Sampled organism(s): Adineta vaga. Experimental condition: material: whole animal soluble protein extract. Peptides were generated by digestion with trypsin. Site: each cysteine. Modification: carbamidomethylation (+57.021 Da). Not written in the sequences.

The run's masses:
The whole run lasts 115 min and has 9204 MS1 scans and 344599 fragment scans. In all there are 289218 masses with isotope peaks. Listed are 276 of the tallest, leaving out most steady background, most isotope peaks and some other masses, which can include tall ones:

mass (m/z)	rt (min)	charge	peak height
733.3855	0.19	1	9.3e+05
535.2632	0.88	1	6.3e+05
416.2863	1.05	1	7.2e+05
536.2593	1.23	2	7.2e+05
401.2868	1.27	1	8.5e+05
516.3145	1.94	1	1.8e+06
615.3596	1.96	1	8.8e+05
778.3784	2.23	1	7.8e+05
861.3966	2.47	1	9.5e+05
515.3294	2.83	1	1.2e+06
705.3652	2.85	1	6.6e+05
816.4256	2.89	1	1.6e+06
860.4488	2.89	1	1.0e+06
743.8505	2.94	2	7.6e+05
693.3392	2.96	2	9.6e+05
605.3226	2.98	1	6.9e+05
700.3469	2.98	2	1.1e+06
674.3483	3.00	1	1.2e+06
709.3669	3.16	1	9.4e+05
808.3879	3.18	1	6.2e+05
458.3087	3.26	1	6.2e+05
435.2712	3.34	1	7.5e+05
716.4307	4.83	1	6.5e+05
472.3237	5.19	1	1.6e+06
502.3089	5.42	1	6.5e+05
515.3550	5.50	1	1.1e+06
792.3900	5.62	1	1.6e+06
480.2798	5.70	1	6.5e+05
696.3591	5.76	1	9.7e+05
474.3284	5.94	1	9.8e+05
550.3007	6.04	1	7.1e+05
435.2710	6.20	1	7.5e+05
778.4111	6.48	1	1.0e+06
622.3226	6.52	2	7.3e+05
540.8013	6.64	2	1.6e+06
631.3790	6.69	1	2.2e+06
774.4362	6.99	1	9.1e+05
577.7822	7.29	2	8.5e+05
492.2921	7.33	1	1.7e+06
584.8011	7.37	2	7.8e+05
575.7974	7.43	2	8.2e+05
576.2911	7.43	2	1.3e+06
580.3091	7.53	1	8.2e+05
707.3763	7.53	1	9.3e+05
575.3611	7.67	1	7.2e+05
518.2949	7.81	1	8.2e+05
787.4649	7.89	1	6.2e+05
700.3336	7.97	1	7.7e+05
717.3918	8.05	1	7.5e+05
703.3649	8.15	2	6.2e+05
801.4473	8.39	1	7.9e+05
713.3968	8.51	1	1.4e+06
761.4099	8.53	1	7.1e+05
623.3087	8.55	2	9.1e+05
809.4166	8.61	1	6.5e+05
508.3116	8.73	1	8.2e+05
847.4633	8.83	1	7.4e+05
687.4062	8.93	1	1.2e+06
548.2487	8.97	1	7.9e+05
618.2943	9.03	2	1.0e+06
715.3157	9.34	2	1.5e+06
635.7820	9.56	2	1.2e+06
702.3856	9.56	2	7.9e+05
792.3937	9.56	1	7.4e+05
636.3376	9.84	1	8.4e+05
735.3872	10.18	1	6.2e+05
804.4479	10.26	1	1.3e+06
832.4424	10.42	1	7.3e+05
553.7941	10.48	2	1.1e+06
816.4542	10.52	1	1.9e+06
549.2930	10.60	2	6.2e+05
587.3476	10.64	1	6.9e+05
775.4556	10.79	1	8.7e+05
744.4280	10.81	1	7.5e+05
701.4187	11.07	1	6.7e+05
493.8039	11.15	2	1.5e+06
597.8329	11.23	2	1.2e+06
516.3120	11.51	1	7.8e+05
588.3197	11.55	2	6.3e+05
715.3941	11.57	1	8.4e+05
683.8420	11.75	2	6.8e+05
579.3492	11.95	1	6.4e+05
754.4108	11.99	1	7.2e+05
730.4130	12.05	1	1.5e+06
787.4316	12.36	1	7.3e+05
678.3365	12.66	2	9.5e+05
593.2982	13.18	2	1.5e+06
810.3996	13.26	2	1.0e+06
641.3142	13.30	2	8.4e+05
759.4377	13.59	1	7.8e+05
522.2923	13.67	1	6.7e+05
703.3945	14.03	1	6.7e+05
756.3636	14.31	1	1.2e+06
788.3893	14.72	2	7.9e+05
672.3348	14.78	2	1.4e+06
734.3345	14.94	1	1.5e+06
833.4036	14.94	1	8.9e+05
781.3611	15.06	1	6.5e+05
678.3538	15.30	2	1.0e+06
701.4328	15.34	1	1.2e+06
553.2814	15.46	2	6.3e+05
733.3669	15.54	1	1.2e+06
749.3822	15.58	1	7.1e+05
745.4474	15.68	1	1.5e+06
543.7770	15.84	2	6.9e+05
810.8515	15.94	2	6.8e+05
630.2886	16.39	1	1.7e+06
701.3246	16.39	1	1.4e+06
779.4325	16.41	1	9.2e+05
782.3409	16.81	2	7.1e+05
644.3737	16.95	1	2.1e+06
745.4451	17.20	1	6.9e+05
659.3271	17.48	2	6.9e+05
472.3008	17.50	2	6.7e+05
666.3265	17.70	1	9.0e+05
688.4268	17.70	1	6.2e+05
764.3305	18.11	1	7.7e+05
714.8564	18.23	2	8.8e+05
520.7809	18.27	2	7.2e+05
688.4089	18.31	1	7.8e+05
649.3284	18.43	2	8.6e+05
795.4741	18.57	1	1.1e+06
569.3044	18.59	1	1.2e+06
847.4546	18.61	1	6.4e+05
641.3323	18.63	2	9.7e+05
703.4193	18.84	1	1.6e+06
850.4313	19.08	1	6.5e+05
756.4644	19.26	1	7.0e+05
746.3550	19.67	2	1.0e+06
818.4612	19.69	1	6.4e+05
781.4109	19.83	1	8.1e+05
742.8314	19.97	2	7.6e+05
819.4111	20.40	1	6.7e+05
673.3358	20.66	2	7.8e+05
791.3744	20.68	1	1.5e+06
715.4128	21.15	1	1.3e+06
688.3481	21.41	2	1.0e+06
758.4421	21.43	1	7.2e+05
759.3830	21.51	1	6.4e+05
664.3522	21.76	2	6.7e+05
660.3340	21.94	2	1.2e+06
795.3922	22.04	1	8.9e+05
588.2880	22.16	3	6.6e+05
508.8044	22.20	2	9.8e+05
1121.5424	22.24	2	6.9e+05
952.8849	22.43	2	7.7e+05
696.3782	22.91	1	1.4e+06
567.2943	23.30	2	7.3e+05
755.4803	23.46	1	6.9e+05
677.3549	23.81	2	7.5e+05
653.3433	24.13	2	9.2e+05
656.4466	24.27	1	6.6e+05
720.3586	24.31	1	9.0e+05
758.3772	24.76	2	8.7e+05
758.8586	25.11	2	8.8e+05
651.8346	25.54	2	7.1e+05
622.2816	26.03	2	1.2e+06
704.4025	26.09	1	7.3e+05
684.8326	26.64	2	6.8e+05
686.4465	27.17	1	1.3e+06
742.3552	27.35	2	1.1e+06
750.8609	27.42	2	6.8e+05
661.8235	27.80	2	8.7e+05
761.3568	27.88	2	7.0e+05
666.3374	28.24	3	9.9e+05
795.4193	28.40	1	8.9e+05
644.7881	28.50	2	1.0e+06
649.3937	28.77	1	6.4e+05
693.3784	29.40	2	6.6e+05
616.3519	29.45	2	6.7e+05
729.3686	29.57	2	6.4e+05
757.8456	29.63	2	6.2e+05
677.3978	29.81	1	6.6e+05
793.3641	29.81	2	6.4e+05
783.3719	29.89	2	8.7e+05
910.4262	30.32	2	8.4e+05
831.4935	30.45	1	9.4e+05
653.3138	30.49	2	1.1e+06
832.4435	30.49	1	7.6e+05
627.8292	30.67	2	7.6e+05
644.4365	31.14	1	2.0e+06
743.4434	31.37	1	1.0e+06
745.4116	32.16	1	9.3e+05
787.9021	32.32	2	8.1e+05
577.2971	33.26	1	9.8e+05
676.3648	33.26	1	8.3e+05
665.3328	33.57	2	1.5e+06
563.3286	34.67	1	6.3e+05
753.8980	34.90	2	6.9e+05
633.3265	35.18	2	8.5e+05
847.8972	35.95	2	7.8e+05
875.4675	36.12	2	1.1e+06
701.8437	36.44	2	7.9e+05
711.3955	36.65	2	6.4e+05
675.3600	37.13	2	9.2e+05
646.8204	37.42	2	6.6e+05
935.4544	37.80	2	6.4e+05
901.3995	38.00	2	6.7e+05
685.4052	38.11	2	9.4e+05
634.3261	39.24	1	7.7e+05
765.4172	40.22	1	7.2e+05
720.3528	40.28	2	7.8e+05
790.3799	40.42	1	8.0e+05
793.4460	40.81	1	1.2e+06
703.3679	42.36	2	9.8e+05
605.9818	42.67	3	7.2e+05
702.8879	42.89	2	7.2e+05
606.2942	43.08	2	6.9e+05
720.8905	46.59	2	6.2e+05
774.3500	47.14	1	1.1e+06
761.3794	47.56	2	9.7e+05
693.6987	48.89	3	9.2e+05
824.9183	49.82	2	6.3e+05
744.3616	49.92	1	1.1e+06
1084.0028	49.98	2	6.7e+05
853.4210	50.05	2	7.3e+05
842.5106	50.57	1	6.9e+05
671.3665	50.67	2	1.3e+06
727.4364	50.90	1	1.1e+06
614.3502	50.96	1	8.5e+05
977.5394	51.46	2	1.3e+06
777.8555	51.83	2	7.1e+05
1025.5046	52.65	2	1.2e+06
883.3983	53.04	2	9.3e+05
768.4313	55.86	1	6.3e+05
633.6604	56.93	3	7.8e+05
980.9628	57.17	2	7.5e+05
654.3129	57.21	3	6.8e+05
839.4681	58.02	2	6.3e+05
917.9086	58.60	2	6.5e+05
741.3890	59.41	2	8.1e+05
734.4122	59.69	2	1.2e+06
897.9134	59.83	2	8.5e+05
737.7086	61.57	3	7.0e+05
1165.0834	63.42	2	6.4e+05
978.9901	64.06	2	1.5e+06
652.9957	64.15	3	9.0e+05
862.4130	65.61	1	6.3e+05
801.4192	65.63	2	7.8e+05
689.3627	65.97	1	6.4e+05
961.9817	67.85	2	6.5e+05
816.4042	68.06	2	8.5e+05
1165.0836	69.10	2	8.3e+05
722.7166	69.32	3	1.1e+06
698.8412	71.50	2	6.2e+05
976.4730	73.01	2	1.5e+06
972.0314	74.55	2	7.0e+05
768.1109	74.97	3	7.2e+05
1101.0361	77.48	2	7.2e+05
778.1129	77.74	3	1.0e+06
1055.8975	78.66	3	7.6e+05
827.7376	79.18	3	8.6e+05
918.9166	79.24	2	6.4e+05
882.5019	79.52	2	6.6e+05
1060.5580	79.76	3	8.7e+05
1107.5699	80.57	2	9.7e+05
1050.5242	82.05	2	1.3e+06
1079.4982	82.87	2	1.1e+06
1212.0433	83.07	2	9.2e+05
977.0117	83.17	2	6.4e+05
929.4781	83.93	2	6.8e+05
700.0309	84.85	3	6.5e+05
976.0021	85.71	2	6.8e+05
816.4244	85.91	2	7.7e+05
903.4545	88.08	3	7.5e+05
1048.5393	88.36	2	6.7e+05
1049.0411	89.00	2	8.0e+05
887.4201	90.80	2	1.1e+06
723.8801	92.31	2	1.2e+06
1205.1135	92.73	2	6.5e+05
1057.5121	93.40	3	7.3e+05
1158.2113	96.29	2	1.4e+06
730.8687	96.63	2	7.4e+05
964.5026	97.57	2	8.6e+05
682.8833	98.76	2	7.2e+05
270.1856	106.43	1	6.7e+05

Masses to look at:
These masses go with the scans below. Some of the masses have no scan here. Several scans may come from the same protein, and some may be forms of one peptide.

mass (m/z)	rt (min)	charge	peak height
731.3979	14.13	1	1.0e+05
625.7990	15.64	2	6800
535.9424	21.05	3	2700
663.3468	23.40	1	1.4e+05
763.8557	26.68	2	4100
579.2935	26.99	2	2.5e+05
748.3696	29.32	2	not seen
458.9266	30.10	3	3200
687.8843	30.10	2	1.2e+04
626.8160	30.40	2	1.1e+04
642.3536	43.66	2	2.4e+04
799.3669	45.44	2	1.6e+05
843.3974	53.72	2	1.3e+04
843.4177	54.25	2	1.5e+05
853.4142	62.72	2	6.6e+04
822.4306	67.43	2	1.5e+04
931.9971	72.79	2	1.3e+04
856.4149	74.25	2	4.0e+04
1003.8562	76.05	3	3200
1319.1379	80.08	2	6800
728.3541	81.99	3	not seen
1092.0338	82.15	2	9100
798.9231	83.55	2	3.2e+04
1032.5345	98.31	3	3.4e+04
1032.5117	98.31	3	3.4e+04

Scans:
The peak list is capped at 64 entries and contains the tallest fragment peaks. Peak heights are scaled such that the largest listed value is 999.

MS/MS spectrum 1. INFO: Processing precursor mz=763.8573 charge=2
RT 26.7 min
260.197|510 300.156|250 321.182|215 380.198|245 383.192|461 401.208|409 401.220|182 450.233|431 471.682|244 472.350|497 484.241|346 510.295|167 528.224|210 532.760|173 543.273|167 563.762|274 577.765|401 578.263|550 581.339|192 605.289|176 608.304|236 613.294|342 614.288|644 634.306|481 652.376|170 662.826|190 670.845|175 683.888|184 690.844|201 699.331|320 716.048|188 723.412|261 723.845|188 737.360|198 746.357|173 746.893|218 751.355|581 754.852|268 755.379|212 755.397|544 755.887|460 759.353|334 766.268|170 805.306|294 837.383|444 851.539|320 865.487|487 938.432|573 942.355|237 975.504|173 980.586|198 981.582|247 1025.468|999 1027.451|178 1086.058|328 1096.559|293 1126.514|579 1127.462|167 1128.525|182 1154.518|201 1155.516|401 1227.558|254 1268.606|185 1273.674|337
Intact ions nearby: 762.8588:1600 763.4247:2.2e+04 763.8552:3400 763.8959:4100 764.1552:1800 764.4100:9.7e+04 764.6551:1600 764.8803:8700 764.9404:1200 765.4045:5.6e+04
Assignment: [+42.0106]-SGLTTSTSHYTSSR - confident
Source protein: UBC core domain-containing protein (EDS130_LOCUS33529, A0A815DP14, Adineta ricciae)
Annotated peaks: 1025.468 y9 | 614.288 y11²⁺ | 1126.514 y10 | 938.432 y8 | 383.192 b4-H2O | 837.383 y7 | 450.233 y4 | 401.208 b4 | 484.241 b5-H2O | 613.294 y5 | 759.353 b8-H2O | 699.331 y13²⁺ | 563.762 y10²⁺ | 754.852 parent-H2O²⁺ | 1227.558 y11 | 300.156 b3 | 605.289 y11-H2O²⁺

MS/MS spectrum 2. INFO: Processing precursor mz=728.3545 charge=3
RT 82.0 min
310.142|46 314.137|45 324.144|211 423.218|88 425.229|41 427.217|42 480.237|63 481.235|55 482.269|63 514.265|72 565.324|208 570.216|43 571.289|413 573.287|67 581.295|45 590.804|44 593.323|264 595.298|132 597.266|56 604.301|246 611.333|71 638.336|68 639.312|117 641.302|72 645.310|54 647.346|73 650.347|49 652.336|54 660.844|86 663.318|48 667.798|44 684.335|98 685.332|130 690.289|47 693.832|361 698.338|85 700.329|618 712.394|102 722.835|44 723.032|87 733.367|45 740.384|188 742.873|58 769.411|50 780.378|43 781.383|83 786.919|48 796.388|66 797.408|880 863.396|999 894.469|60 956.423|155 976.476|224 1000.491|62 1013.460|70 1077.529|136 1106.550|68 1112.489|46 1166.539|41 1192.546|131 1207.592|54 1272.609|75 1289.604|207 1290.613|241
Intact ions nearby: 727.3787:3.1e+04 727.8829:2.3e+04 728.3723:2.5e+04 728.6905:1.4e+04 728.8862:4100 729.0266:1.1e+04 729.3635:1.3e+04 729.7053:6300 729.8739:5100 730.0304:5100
Assignment: WHVGIFGPPDTLYEGGYFK - confident
Source protein: UBC core domain-containing protein (EDS130_LOCUS33529, A0A815DP14, Adineta ricciae)
Annotated peaks: 863.396 y7 | 797.408 b7 | 700.329 y6 | 571.289 y5 | 693.832 y12²⁺ | 593.323 b5 | 604.301 b11²⁺ | 1290.613 y11 iso1 | 976.476 y8 | 324.144 b2 | 565.324 a5 | 1289.604 y11 | 740.384 b6 | 1077.529 y9 | 595.298 b11-H2O²⁺ | 1192.546 y10 | 685.332 y12-NH3²⁺ | 712.394 a6 | 423.218 b3 | 660.844 b12²⁺ | 514.265 y4 | 1106.550 b10 | 480.237 b4 | 894.469 b8 | 645.310 y11²⁺ | 1207.592 b11 | 769.411 a7 | 310.142 int. PPD | 314.137 int. PDT | 733.367 b13-H2O²⁺ | 427.217 int. PDTL

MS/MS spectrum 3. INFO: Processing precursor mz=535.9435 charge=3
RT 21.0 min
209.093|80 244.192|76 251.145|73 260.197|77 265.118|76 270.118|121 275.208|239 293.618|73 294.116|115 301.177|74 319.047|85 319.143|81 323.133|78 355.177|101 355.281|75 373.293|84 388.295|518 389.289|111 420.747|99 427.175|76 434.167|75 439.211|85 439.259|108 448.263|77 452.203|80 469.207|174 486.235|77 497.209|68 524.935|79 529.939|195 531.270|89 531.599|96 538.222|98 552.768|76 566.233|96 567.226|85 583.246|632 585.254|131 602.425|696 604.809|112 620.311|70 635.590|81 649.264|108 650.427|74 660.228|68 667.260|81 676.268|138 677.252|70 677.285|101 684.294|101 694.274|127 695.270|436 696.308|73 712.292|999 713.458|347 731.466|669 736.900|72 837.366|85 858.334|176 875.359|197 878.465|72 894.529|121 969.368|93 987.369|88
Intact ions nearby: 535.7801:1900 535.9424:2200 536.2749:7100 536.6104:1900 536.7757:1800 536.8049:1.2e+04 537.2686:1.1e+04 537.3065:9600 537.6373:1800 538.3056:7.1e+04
Assignment: [-18.0106]-ENKDNEYETIIKK - likely
Source protein: UBC core domain-containing protein (EDS130_LOCUS33529, A0A815DP14, Adineta ricciae), if the peptide is right
Annotated peaks: 712.292 b6 | 602.425 y5 | 731.466 y6 | 583.246 b5 | 388.295 y3 | 695.270 b6-NH3 | 713.458 y6-H2O | 275.208 y2 | 875.359 b7 | 529.939 parent-H2O³⁺ | 858.334 b7-NH3 | 469.207 b4 | 694.274 b6-H2O | 894.529 y7 | 439.259 y7-NH3²⁺ | 684.294 a6 | 987.369 b8-NH3

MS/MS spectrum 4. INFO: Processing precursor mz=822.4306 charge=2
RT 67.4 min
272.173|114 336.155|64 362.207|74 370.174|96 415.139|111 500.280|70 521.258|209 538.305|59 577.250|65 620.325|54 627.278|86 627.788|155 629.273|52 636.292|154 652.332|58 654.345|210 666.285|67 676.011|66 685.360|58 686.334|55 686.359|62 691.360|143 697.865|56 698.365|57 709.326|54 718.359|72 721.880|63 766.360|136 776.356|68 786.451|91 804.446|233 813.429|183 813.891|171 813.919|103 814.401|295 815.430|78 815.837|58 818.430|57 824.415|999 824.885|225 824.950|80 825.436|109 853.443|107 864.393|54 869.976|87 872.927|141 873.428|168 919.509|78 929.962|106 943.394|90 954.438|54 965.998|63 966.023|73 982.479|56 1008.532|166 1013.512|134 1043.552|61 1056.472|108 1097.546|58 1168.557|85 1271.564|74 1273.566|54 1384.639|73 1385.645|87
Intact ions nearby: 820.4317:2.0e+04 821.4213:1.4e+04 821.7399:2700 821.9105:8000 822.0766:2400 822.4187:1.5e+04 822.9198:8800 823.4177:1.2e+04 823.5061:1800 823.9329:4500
Assignment: unknown
A peptide near this m/z would explain some peaks: IFTDCGFLAVSSEAK (2+, m/z 822.91): 362.207 b3 | 521.258 y5 | 620.325 y6 | 691.360 y7 | 804.446 y8 | 954.438 b8 | 1008.532 y10 | 1384.639 y13

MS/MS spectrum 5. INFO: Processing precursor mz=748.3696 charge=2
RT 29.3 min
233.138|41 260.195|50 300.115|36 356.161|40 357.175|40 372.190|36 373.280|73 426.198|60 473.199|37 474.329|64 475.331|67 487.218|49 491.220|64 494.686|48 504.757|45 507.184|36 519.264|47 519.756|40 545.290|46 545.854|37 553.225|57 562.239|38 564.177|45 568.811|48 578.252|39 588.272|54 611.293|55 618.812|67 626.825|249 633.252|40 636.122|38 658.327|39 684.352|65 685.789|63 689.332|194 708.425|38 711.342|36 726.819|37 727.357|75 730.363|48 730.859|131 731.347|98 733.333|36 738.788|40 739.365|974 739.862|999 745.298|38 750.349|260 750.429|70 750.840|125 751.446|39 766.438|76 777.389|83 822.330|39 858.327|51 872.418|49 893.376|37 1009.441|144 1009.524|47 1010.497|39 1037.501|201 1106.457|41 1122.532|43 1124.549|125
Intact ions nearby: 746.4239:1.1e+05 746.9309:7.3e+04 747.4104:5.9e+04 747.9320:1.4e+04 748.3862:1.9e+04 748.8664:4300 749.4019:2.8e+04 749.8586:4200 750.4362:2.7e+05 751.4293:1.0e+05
Assignment: ENKDNEYETIIK - confident
Source protein: UBC core domain-containing protein (EDS130_LOCUS33529, A0A815DP14, Adineta ricciae)
Annotated peaks: 739.862 parent-NH3²⁺ | 739.365 parent-H2O²⁺ | 626.825 y10²⁺ | 1124.549 y9 | 766.438 y6 | 373.280 y3 | 474.329 y4 | 553.225 b9-H2O²⁺ | 260.195 y2 | 487.218 b4 | 1009.524 y8 | 562.239 b9²⁺ | 893.376 b7 | 372.190 b3

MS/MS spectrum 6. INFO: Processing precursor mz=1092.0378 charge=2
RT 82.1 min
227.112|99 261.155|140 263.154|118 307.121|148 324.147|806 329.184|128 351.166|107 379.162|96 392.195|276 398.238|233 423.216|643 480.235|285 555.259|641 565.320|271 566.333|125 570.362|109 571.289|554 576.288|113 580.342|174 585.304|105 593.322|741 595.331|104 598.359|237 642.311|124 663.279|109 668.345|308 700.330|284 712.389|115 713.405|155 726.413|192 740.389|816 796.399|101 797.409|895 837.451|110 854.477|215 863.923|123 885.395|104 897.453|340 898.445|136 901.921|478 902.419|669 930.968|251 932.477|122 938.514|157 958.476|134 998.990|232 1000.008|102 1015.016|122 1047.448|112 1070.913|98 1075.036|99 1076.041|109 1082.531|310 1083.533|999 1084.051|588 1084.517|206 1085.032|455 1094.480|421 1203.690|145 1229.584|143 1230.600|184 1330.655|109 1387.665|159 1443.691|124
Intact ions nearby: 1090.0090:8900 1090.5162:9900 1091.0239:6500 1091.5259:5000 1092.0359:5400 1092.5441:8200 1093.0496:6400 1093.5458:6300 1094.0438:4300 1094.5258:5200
Same neutral mass as scan 2, at another charge and at about the same time. Recurring here: scan 2's b2, b3, b4, b5, b6, b7, y5 and y6.
Assignment: WHVGIFGPPDTLYEGGYFK - confident
Source protein: UBC core domain-containing protein (EDS130_LOCUS33529, A0A815DP14, Adineta ricciae)
Annotated peaks: 1083.533 parent-NH3²⁺ | 797.409 b7 | 740.389 b6 | 324.147 b2 | 593.322 b5 | 423.216 b3 | 571.289 y5 | 480.235 b4 | 700.330 y6 | 998.990 y18²⁺ | 958.476 y8-H2O | 1443.691 y13 | 863.923 b16²⁺ | 712.389 a6

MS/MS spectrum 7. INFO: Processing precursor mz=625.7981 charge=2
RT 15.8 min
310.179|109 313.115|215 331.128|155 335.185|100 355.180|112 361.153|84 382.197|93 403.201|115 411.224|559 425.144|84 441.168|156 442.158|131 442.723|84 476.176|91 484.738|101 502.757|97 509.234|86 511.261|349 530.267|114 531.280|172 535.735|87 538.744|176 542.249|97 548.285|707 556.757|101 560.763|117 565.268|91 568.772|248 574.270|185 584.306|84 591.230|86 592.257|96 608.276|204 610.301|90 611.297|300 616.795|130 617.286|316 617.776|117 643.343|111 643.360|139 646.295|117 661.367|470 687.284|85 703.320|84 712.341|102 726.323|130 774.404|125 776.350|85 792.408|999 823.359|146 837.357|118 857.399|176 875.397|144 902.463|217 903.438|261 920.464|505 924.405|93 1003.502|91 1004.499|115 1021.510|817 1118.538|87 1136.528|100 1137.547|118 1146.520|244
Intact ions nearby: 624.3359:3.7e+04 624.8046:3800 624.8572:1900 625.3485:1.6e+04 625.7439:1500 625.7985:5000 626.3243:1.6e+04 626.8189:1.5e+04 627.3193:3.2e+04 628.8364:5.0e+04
Assignment: NDTQMLHTYK - confident
Source protein: BTB domain-containing protein (EDS130_LOCUS11389, A0A815G191, Adineta ricciae)
Annotated peaks: 792.408 y6 | 1021.510 y8 | 548.285 y4 | 411.224 y3 | 920.464 y7 | 661.367 y5 | 511.261 y8²⁺ | 617.286 parent-NH3²⁺ | 903.438 y7-NH3 | 568.772 y9²⁺ | 902.463 y7-H2O | 313.115 b3-H2O | 441.168 b4-H2O | 331.128 b3 | 643.360 y5-H2O | 442.158 b4-NH3 | 616.795 parent-H2O²⁺ | 774.404 y6-H2O | 1004.499 y8-NH3 | 530.267 y4-H2O | 310.179 y2 | 1136.528 y9 | 502.757 y8-NH3²⁺ | 924.405 b8-NH3 | 1003.502 y8-H2O | 1118.538 y9-H2O | 361.153 int. TQM | 703.320 b6

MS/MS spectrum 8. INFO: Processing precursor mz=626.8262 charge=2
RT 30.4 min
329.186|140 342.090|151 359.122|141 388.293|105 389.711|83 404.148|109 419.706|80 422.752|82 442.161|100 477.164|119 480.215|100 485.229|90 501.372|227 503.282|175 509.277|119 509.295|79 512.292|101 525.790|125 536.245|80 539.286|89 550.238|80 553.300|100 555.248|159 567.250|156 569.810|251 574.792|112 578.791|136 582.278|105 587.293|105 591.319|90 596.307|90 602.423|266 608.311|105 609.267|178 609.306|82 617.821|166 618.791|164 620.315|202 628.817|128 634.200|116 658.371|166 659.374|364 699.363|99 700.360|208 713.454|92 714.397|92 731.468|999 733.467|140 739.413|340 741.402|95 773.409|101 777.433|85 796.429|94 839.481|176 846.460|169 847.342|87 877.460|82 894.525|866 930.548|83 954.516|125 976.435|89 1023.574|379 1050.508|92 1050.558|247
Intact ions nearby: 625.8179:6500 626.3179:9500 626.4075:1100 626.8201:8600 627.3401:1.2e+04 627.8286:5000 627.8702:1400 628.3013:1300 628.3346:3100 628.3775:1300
Assignment: DNEYETIIKK - confident
Source protein: UBC core domain-containing protein (EDS130_LOCUS33529, A0A815DP14, Adineta ricciae)
Annotated peaks: 731.468 y6 | 894.525 y7 | 1023.574 y8 | 602.423 y5 | 501.372 y4 | 503.282 y8-H2O²⁺ | 617.821 parent-H2O²⁺ | 342.090 b3-NH3 | 359.122 b3 | 634.200 b5-NH3 | 388.293 y3 | 512.292 y8²⁺ | 713.454 y6-H2O | 847.342 b7-H2O

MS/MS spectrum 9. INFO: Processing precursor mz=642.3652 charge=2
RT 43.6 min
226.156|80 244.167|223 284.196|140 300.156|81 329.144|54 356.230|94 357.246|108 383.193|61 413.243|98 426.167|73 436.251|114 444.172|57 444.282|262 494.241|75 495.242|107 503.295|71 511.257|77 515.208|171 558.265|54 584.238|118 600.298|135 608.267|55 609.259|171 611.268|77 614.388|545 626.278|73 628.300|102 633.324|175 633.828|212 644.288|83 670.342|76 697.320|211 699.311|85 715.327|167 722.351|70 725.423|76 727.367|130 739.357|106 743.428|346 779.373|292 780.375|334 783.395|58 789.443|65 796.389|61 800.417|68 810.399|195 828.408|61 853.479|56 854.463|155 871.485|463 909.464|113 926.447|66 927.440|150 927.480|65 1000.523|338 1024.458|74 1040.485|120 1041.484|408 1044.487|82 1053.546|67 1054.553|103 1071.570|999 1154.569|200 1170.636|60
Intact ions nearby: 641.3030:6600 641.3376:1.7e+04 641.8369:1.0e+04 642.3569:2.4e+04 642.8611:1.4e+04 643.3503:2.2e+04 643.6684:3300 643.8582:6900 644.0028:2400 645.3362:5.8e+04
Assignment: LVAEQEGISIPK - confident
Source protein: a variant or close relative of UBC core domain-containing protein (EDS130_LOCUS33529, A0A815DP14, Adineta ricciae)
Annotated peaks: 1071.570 y10 | 614.388 y6 | 871.485 y8 | 743.428 y7 | 1000.523 y9 | 444.282 y4 | 244.167 y2 | 854.463 y8-NH3 | 284.196 b3 | 727.367 b7 | 436.251 y8²⁺ | 909.464 b9-H2O | 357.246 y3 | 1054.553 y10-NH3 | 413.243 b4 | 300.156 int. VAE | 226.156 y2-H2O | 670.342 b6 | 725.423 y7-H2O | 1053.546 y10-H2O | 927.480 b9 | 1170.636 y11 | 444.172 int. EQEG | 853.479 y8-H2O | 329.144 int. AEQ

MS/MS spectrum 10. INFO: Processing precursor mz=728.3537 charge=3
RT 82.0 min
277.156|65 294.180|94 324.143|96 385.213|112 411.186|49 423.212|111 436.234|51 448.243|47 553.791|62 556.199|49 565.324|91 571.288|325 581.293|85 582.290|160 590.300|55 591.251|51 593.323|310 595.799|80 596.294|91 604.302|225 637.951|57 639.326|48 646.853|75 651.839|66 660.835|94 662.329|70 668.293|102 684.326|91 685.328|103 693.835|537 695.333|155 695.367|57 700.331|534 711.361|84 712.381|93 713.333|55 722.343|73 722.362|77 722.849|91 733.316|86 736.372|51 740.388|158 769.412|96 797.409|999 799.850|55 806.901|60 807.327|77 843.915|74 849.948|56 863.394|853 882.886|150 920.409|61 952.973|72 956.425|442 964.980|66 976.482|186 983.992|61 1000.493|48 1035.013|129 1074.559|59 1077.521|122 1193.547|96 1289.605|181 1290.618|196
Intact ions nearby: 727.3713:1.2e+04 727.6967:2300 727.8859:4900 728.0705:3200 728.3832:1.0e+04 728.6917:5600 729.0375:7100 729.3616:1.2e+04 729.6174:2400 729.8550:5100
Same precursor as scan 2 and at about the same time. Shared peaks include that scan's b12²⁺, y5, y6, y7, y8, y9, y11 and y12²⁺.
Assignment: WHVGIFGPPDTLYEGGYFK - probable
Source protein: UBC core domain-containing protein (EDS130_LOCUS33529, A0A815DP14, Adineta ricciae)
Annotated peaks: 797.409 b7 | 863.394 y7 | 693.835 y12²⁺ | 700.331 y6 | 571.288 y5 | 593.323 b5 | 604.302 b11²⁺ | 1290.618 y11 iso1 | 976.482 y8 | 1289.605 y11 | 740.388 b6 | 1077.521 y9 | 423.212 b3 | 685.328 y12-NH3²⁺ | 324.143 b2 | 769.412 a7 | 294.180 y2 | 660.835 b12²⁺ | 565.324 a5 | 722.849 y13²⁺ iso1 | 722.362 parent-H2O³⁺ | 843.915 y15-NH3²⁺ | 722.343 y13²⁺ | 651.839 b12-H2O²⁺ | 277.156 y2-NH3 | 806.901 b14²⁺ | 713.333 y13-H2O²⁺ | 411.186 int. PPDT

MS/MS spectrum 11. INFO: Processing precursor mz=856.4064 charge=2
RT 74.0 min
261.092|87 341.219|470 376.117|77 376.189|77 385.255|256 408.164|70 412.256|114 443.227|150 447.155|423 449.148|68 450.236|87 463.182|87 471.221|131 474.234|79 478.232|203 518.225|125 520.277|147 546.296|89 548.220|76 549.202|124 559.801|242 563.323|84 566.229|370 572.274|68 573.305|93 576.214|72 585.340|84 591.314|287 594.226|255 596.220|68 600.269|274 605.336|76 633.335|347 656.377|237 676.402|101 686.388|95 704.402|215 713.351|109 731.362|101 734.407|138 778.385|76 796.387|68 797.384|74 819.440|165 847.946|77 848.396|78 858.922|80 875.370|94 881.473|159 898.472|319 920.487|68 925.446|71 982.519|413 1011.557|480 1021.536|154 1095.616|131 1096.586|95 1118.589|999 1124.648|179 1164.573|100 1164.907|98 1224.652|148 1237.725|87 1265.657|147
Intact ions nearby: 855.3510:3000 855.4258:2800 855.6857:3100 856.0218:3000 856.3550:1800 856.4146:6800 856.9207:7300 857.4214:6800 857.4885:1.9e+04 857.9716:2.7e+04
Assignment: ADMEFPTTYPFAPPK - confident
Source protein: UBC core domain-containing protein (EDS130_LOCUS33529, A0A815DP14, Adineta ricciae)
Annotated peaks: 1118.589 y10 | 341.219 y3 | 447.155 b4 | 566.229 a5 | 633.335 y11²⁺ | 594.226 b5 | 559.801 y10²⁺ | 656.377 y6 | 819.440 y7 | 1021.536 y9 | 1265.657 y11 | 412.256 y4 | 376.117 int. DME | 576.214 b5-H2O | 920.487 y8

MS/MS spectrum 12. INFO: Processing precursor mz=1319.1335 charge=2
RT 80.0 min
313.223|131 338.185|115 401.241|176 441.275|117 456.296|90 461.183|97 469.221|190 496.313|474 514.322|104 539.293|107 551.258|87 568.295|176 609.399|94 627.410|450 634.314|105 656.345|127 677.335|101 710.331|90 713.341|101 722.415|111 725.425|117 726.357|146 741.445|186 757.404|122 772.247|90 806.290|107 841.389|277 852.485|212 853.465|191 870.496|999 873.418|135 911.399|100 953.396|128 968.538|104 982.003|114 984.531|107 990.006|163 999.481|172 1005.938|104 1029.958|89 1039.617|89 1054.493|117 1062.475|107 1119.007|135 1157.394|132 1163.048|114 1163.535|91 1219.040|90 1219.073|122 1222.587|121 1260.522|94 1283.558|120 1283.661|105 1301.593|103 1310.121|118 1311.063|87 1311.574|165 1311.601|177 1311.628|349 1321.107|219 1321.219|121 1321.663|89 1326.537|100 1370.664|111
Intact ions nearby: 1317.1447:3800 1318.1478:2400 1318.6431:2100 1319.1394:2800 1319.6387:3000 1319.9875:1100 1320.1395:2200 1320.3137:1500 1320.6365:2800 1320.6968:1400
Assignment: SIISLLNEPNCSSPANVDASVMYR - confident
Source protein: UBC core domain-containing protein (EDS130_LOCUS33529, A0A815DP14, Adineta ricciae)
Annotated peaks: 870.496 b8 | 496.313 b5-H2O | 627.410 b6 | 1311.628 b12-NH3 | 841.389 y7 | 852.485 b8-H2O | 853.465 b8-NH3 | 469.221 y3 | 741.445 b7 | 401.241 b4 | 568.295 y4 | 726.357 y6 | 1119.007 y20²⁺ | 1219.073 y22²⁺ | 1222.587 y11 | 1310.121 parent-H2O²⁺ | 1054.493 y9 | 338.185 y2 | 1062.475 y19²⁺ | 514.322 b5 | 1005.938 y18²⁺ | 609.399 b6-H2O | 551.258 y4-NH3

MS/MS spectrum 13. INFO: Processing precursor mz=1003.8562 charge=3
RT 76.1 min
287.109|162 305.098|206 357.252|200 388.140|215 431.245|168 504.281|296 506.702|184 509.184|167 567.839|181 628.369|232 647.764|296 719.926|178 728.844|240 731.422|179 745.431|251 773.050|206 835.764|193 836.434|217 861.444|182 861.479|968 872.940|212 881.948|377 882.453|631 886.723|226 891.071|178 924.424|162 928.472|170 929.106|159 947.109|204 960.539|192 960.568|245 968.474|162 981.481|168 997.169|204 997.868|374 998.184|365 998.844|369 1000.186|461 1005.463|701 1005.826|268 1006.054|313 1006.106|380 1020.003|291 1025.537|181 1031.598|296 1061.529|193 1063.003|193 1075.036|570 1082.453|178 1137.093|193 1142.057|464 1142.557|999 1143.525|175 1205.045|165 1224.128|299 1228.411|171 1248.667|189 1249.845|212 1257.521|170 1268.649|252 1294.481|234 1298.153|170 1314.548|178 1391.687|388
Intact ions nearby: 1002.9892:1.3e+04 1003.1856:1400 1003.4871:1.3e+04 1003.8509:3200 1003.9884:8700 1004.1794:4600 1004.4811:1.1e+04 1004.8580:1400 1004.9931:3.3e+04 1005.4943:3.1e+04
Assignment: unknown

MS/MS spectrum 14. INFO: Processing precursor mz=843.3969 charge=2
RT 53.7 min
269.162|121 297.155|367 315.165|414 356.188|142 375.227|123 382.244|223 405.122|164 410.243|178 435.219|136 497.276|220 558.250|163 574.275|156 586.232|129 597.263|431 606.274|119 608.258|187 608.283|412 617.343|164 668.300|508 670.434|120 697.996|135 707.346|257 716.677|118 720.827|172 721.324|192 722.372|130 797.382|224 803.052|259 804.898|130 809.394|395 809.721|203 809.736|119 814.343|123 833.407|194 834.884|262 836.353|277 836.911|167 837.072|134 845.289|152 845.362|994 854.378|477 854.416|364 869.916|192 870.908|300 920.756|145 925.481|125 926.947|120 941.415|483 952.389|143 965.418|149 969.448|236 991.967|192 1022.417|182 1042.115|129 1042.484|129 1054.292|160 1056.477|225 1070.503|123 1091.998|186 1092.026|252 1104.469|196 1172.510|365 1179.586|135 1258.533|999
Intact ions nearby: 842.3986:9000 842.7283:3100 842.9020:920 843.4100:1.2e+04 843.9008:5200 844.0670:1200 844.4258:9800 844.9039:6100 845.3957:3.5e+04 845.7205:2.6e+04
Assignment: LNSISDSDFVTNSMR - confident
Source protein: BTB domain-containing protein (EDS130_LOCUS11389, A0A815G191, Adineta ricciae)
Annotated peaks: 1258.533 y11 | 315.165 b3 | 608.283 y5 | 297.155 b3-H2O | 854.416 y7 | 834.884 parent-NH3²⁺ | 707.346 y6 | 969.448 y8 | 1056.477 y9 | 497.276 b5-H2O | 721.324 y13-NH3²⁺ | 410.243 b4-H2O | 720.827 y13-H2O²⁺ | 405.122 int. SDSD

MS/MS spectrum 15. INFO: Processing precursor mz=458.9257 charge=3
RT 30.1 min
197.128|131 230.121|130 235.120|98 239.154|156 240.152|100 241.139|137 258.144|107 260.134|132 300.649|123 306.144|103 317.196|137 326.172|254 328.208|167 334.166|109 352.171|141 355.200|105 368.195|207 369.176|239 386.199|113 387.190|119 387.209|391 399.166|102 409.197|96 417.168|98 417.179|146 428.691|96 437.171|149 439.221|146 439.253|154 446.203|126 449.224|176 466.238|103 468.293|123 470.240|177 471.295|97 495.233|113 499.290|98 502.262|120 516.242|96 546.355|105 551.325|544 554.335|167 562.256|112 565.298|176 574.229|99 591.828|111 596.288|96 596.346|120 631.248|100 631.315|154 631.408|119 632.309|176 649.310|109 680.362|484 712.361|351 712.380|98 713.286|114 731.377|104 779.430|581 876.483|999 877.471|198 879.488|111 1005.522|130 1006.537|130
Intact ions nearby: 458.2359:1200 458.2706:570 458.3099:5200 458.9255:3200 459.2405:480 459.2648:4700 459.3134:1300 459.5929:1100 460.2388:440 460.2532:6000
Assignment: LQKEPVEGFTVK - confident
Source protein: UBC core domain-containing protein (EDS130_LOCUS33529, A0A815DP14, Adineta ricciae)
Annotated peaks: 876.483 y8 | 779.430 y7 | 551.325 y5 | 680.362 y6 | 326.172 int. EPV | 565.298 b10²⁺ | 241.139 b4-H2O²⁺ | 1005.522 y9 | 596.346 b5 | 355.200 int. KEP | 306.144 int. GFT | 499.290 b4 | 471.295 a4

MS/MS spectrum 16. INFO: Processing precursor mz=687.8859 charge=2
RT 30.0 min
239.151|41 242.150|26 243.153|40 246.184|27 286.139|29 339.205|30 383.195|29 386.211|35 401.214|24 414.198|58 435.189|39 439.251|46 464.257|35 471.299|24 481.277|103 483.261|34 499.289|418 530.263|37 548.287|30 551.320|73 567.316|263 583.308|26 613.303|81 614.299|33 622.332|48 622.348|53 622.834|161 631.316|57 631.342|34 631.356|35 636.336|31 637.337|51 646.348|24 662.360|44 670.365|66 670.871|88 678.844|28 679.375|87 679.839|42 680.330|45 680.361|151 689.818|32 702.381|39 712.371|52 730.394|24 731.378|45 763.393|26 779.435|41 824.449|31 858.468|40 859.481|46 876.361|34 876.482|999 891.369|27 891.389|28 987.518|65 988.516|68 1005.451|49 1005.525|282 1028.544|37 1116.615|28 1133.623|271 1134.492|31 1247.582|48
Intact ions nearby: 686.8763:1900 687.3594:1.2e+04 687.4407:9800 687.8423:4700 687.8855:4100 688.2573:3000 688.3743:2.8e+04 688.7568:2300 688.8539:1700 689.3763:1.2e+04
Same neutral mass as scan 15, in a different charge state and at about the same time. The peaks in common include scan 15's b4, y5, y6, y7, y8 and y9.
Assignment: LQKEPVEGFTVK - confident
Source protein: UBC core domain-containing protein (EDS130_LOCUS33529, A0A815DP14, Adineta ricciae)
Annotated peaks: 876.482 y8 | 499.289 b4 | 1005.525 y9 | 1133.623 y10 | 567.316 y10²⁺ | 622.834 y11-NH3²⁺ | 680.361 y6 | 481.277 b4-H2O | 679.375 parent-NH3²⁺ | 551.320 y5 | 988.516 y9-H2O iso1 | 987.518 y9-H2O | 622.332 y11-H2O²⁺ | 662.360 y6-H2O | 779.435 y7 | 858.468 y8-H2O | 435.189 int. EGFT | 530.263 int. PVEGF | 1028.544 b9 | 631.342 y11²⁺ | 824.449 b7 | 339.205 b6-H2O²⁺ | 383.195 int. PVEG | 286.139 int. VEG | 246.184 y2 | 242.150 b2

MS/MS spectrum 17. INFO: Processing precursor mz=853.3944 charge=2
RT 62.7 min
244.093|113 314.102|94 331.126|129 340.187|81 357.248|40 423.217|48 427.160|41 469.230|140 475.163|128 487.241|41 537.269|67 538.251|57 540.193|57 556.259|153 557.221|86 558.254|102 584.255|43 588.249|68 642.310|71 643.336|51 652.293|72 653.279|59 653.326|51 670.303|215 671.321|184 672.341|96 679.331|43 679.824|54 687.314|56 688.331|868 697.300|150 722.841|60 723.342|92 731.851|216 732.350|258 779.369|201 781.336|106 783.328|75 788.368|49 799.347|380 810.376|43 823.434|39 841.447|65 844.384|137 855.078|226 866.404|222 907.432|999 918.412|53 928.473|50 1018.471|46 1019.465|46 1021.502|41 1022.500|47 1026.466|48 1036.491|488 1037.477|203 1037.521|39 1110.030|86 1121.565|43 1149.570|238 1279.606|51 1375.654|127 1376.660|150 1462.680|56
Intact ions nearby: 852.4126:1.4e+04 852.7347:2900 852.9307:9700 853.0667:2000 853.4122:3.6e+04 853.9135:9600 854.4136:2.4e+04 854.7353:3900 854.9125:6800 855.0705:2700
Assignment: DQSPELEPLCNEFK - confident
Source protein: Sas10 C-terminal domain-containing protein (BJG266_LOCUS27110, A0A814LW99, Adineta steineri)
Annotated peaks: 907.432 y7 | 688.331 y11²⁺ | 1036.491 y8 | 799.347 b7 | 732.350 y12²⁺ iso1 | 1149.570 y9 | 731.851 y12²⁺ | 670.303 b6 | 697.300 y5 | 1376.660 y11 iso1 | 469.230 int. PELE | 844.384 parent-H2O²⁺ | 331.126 b3 | 1375.654 y11 | 244.093 b2 | 781.336 b7-H2O | 314.102 b3-NH3 | 723.342 y12-NH3²⁺ | 557.221 b5 | 340.187 int. PEL | 652.293 b6-H2O | 642.310 a6 | 537.269 y4 | 722.841 y12-H2O²⁺ | 653.279 b6-NH3 | 540.193 b5-NH3 | 1462.680 y12 | 679.824 y11-NH3²⁺ | 423.217 y3 | 1019.465 y8-NH3 | 1018.471 y8-H2O | 679.331 y11-H2O²⁺ | 810.376 y6
Likely also present: GQSGDLLGLSPTDYAGR (2+, m/z 853.92): 558.254 b6 | 779.369 y7 | 841.447 b9 | 866.404 y8 | 928.473 b10

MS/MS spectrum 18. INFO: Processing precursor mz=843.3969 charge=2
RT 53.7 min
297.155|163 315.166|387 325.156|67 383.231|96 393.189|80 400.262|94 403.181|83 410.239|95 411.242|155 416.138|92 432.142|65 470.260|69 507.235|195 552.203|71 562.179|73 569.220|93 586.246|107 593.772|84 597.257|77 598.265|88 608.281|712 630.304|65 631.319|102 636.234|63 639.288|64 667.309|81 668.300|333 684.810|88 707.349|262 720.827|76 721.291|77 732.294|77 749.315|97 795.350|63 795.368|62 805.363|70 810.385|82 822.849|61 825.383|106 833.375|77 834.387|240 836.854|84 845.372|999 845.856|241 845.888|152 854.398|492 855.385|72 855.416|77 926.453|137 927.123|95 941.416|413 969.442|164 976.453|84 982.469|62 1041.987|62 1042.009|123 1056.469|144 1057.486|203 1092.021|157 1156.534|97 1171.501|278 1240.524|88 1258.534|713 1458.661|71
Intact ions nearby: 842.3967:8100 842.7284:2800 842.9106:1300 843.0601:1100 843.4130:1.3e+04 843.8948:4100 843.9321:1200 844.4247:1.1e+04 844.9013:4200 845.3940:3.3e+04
Same precursor as scan 14 and at about the same time. The peaks in common include scan 14's b3, y5, y6, y8, y9 and y11.
Assignment: LNSISDSDFVTNSMR - confident
Source protein: BTB domain-containing protein (EDS130_LOCUS11389, A0A815G191, Adineta ricciae)
Annotated peaks: 1258.534 y11 | 608.281 y5 | 315.166 b3 | 1171.501 y10 | 707.349 y6 | 834.387 parent-H2O²⁺ | 507.235 y4 | 969.442 y8 | 297.155 b3-H2O | 1056.469 y9 | 586.246 y10²⁺ | 410.239 b4-H2O | 1240.524 y11-H2O | 403.181 int. SISD | 393.189 y3 | 720.827 y13-H2O²⁺ | 1458.661 y13 | 630.304 b6

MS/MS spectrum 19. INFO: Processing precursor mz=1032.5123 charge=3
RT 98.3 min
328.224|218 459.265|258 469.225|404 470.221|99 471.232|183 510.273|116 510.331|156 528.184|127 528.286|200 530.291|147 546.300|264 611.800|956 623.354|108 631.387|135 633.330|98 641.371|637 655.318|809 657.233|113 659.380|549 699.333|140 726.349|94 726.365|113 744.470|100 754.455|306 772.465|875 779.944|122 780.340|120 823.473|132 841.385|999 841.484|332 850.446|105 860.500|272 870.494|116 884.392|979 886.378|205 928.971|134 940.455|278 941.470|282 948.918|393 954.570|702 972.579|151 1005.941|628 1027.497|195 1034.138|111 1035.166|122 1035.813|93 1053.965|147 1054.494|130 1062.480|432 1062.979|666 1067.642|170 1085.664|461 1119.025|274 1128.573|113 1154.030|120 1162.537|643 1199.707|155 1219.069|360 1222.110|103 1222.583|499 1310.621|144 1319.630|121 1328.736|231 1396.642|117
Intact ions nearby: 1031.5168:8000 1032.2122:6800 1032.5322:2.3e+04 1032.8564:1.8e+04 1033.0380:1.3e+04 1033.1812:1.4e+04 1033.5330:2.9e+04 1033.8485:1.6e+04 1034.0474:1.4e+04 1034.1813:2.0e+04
Compared with scan 12, this peptide measures about 458.26 Da heavier. The peaks in common include scan 12's y6, y7, y9, y11, y18²⁺, y19²⁺, y20²⁺ and y22²⁺. Moved by the same mass: that scan's b5 to 972.579 (b9 here), b6 to 1085.664 (b10 here), b7 to 1199.707 (b11 here), b8 to 1328.736 (b12 here).
Assignment: TILMSIISLLNEPNCSSPANVDASVMYR - confident
Source protein: UBC core domain-containing protein (EDS130_LOCUS33529, A0A815DP14, Adineta ricciae)
Annotated peaks: 841.385 y7 | 884.392 y16²⁺ | 611.800 y11²⁺ | 772.465 b7 | 655.318 y5 | 954.570 b9-H2O | 1062.979 y19²⁺ iso1 | 1162.537 y21²⁺ | 641.371 b6-H2O | 1005.941 y18²⁺ | 659.380 b6 | 1222.583 y11 | 1085.664 b10 | 1062.480 y19²⁺ | 469.225 y3 | 948.918 y17²⁺ | 1219.069 y22²⁺ | 841.484 b8-H2O | 754.455 b7-H2O | 940.455 y8 | 1119.025 y20²⁺ | 546.300 b5 | 459.265 b4 | 1328.736 b12 | 328.224 b3 | 528.286 b5-H2O | 1067.642 b10-H2O | 1199.707 b11 | 972.579 b9 | 1053.965 y19-NH3²⁺ | 1310.621 y24-NH3²⁺ | 631.387 a6 | 1054.494 y9 | 1154.030 y21-NH3²⁺ | 1396.642 y13 | 726.365 y6 | 744.470 a7

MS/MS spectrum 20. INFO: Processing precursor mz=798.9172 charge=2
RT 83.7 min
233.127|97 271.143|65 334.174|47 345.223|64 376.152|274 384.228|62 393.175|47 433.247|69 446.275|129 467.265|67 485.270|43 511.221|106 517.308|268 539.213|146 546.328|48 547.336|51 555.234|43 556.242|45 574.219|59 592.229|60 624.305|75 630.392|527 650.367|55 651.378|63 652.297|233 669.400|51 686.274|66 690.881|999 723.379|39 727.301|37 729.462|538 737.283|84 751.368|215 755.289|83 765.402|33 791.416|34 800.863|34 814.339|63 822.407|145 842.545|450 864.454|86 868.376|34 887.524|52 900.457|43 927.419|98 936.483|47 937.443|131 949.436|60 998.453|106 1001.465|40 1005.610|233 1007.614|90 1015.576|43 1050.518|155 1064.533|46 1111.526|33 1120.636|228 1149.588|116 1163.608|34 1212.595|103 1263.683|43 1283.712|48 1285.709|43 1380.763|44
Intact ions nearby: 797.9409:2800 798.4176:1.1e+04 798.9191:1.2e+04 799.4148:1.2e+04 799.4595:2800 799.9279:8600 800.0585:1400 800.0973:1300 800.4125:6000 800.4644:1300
Assignment: SEPYDYLVLATGLR - likely
Annotated peaks: 690.881 y12²⁺ | 729.462 y7 | 630.392 y6 | 842.545 y8 | 376.152 int. PYD | 517.308 y5 | 652.297 int. PYDYL | 1005.610 y9 | 1120.636 y10 | 751.368 int. PYDYLV | 539.213 int. PYDY | 446.275 y4 | 737.283 b6-H2O | 755.289 b6 | 345.223 y3 | 592.229 b5 | 949.436 b8-H2O | 574.219 b5-H2O | 1283.712 y11 | 1380.763 y12 | 868.376 b7

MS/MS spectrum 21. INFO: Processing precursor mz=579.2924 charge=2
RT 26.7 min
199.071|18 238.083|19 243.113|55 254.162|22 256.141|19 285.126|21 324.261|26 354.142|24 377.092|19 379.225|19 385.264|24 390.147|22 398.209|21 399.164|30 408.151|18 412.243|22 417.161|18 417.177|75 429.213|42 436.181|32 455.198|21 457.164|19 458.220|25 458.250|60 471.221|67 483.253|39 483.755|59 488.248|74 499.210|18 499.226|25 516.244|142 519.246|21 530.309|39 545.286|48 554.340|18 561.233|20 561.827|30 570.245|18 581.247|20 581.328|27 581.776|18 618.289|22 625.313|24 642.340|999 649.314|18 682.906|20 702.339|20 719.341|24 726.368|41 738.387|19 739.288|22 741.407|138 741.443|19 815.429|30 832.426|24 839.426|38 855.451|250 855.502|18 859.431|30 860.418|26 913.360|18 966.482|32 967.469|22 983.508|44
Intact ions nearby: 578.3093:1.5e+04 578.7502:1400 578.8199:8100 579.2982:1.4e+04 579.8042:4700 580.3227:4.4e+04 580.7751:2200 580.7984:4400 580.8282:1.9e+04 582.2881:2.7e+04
Assignment: unknown

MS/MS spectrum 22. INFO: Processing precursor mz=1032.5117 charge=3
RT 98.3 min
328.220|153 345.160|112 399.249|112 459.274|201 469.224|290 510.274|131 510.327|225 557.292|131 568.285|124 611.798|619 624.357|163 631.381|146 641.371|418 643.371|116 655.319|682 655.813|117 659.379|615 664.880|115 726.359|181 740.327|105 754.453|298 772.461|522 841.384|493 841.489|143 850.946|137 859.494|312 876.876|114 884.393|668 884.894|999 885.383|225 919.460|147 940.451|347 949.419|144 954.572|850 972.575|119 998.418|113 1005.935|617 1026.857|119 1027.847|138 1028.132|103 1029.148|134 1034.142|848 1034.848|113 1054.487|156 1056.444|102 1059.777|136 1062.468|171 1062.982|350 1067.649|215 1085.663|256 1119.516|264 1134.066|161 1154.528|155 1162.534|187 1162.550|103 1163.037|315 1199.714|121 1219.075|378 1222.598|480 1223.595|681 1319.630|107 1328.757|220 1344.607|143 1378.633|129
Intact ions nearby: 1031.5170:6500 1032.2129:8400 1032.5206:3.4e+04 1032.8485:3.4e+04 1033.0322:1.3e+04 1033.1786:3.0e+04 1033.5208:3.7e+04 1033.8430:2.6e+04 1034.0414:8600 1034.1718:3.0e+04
The same precursor as scan 19 and at about the same time. Recurring here: that scan's y9, y11, y11²⁺, y16²⁺, y18²⁺, y19²⁺, y21²⁺ and y22²⁺.
Assignment: TILMSIISLLNEPNCSSPANVDASVMYR - confident
Source protein: UBC core domain-containing protein (EDS130_LOCUS33529, A0A815DP14, Adineta ricciae)
Annotated peaks: 884.894 y16²⁺ iso1 | 954.572 b9-H2O | 655.319 y5 | 1223.595 y11 iso1 | 884.393 y16²⁺ | 611.798 y11²⁺ | 1005.935 y18²⁺ | 659.379 b6 | 772.461 b7 | 841.384 y7 | 1222.598 y11 | 641.371 b6-H2O | 1219.075 y22²⁺ | 940.451 y8 | 1163.037 y21²⁺ iso1 | 859.494 b8 | 754.453 b7-H2O | 469.224 y3 | 1085.663 b10 | 1328.757 b12 | 1067.649 b10-H2O | 1162.534 y21²⁺ | 726.359 y6 | 1062.468 y19²⁺ | 1054.487 y9 | 328.220 b3 | 631.381 a6 | 841.489 b8-H2O | 1378.633 y13-H2O | 568.285 y4 | 1199.714 b11 | 972.575 b9

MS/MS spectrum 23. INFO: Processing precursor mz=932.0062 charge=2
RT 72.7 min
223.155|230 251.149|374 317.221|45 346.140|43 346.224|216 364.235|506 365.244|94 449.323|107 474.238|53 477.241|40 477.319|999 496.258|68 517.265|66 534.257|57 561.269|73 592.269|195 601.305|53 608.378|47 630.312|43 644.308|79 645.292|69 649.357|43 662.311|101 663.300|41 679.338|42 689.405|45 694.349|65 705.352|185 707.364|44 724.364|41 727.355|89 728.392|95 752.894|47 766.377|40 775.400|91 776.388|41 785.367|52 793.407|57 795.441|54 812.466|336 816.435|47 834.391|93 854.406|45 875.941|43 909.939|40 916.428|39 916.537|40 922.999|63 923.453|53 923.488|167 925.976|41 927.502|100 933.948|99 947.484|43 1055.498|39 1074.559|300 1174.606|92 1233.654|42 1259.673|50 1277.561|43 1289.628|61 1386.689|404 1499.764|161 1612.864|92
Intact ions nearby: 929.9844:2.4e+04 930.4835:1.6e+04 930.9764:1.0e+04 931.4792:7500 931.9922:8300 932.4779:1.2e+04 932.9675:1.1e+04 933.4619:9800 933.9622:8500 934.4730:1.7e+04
Assignment: HIILPDNLLELSSNER - confident
Source protein: Sas10 C-terminal domain-containing protein (BJG266_LOCUS27110, A0A814LW99, Adineta steineri)
Annotated peaks: 477.319 b4 | 364.235 b3 | 1386.689 y12 | 251.149 b2 | 223.155 a2 | 346.224 b3-H2O | 592.269 y5 | 705.352 y6 | 923.488 parent-NH3²⁺ | 1499.764 y13 | 449.323 a4 | 834.391 y7 | 1174.606 y10 | 1612.864 y14 | 922.999 parent-H2O²⁺ | 1289.628 y11 | 474.238 y8²⁺ | 689.405 b6 | 947.484 y8 | 916.537 b8

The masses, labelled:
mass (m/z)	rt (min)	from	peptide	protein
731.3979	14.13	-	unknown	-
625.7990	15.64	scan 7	NDTQMLHTYK	BTB domain-containing protein (A0A815G191)
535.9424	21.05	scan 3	[-18.0106]-ENKDNEYETIIKK (uncertain)	UBC core domain-containing protein (A0A815DP14), if the peptide is right
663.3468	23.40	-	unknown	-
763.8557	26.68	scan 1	[+42.0106]-SGLTTSTSHYTSSR	UBC core domain-containing protein (A0A815DP14)
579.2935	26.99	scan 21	unknown	-
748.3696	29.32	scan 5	ENKDNEYETIIK	UBC core domain-containing protein (A0A815DP14)
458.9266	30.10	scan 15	LQKEPVEGFTVK	UBC core domain-containing protein (A0A815DP14)
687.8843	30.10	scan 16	LQKEPVEGFTVK	UBC core domain-containing protein (A0A815DP14)
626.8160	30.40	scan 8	DNEYETIIKK	UBC core domain-containing protein (A0A815DP14)
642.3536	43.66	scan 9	LVAEQEGISIPK	a variant or close relative of UBC core domain-containing protein (A0A815DP14)
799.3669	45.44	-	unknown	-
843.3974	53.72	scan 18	LNSISDSDFVTNSMR	BTB domain-containing protein (A0A815G191)
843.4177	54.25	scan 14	LNSISDSDFVTNSMR	BTB domain-containing protein (A0A815G191)
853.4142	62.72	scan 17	DQSPELEPLCNEFK	Sas10 C-terminal domain-containing protein (A0A814LW99)
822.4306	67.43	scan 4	unknown	-
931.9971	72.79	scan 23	HIILPDNLLELSSNER	Sas10 C-terminal domain-containing protein (A0A814LW99)
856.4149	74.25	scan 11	ADMEFPTTYPFAPPK	UBC core domain-containing protein (A0A815DP14)
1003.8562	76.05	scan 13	unknown	-
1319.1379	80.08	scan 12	SIISLLNEPNCSSPANVDASVMYR	UBC core domain-containing protein (A0A815DP14)
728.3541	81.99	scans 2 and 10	WHVGIFGPPDTLYEGGYFK	UBC core domain-containing protein (A0A815DP14)
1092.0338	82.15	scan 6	WHVGIFGPPDTLYEGGYFK	UBC core domain-containing protein (A0A815DP14)
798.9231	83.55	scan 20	SEPYDYLVLATGLR (uncertain)	-
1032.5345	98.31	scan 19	TILMSIISLLNEPNCSSPANVDASVMYR	UBC core domain-containing protein (A0A815DP14)
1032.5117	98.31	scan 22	TILMSIISLLNEPNCSSPANVDASVMYR	UBC core domain-containing protein (A0A815DP14)

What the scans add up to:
- Scans 1, 2, 5, 6, 8, 9, 10, 11, 12, 15, 16, 19 and 22: 9 peptides of UBC core domain-containing protein (EDS130_LOCUS33529, A0A815DP14, Adineta ricciae) or of its close relatives. Scan 3 may belong here too.
- Scans 7, 14 and 18: 2 peptides of BTB domain-containing protein (EDS130_LOCUS11389, A0A815G191, Adineta ricciae). These scans cover residues 247-261 and 529-538 of its 729 residues.
- Scans 17 and 23: 2 peptides of Sas10 C-terminal domain-containing protein (BJG266_LOCUS27110, A0A814LW99, Adineta steineri). These scans cover residues 199-214 and 220-233 of its 477 residues.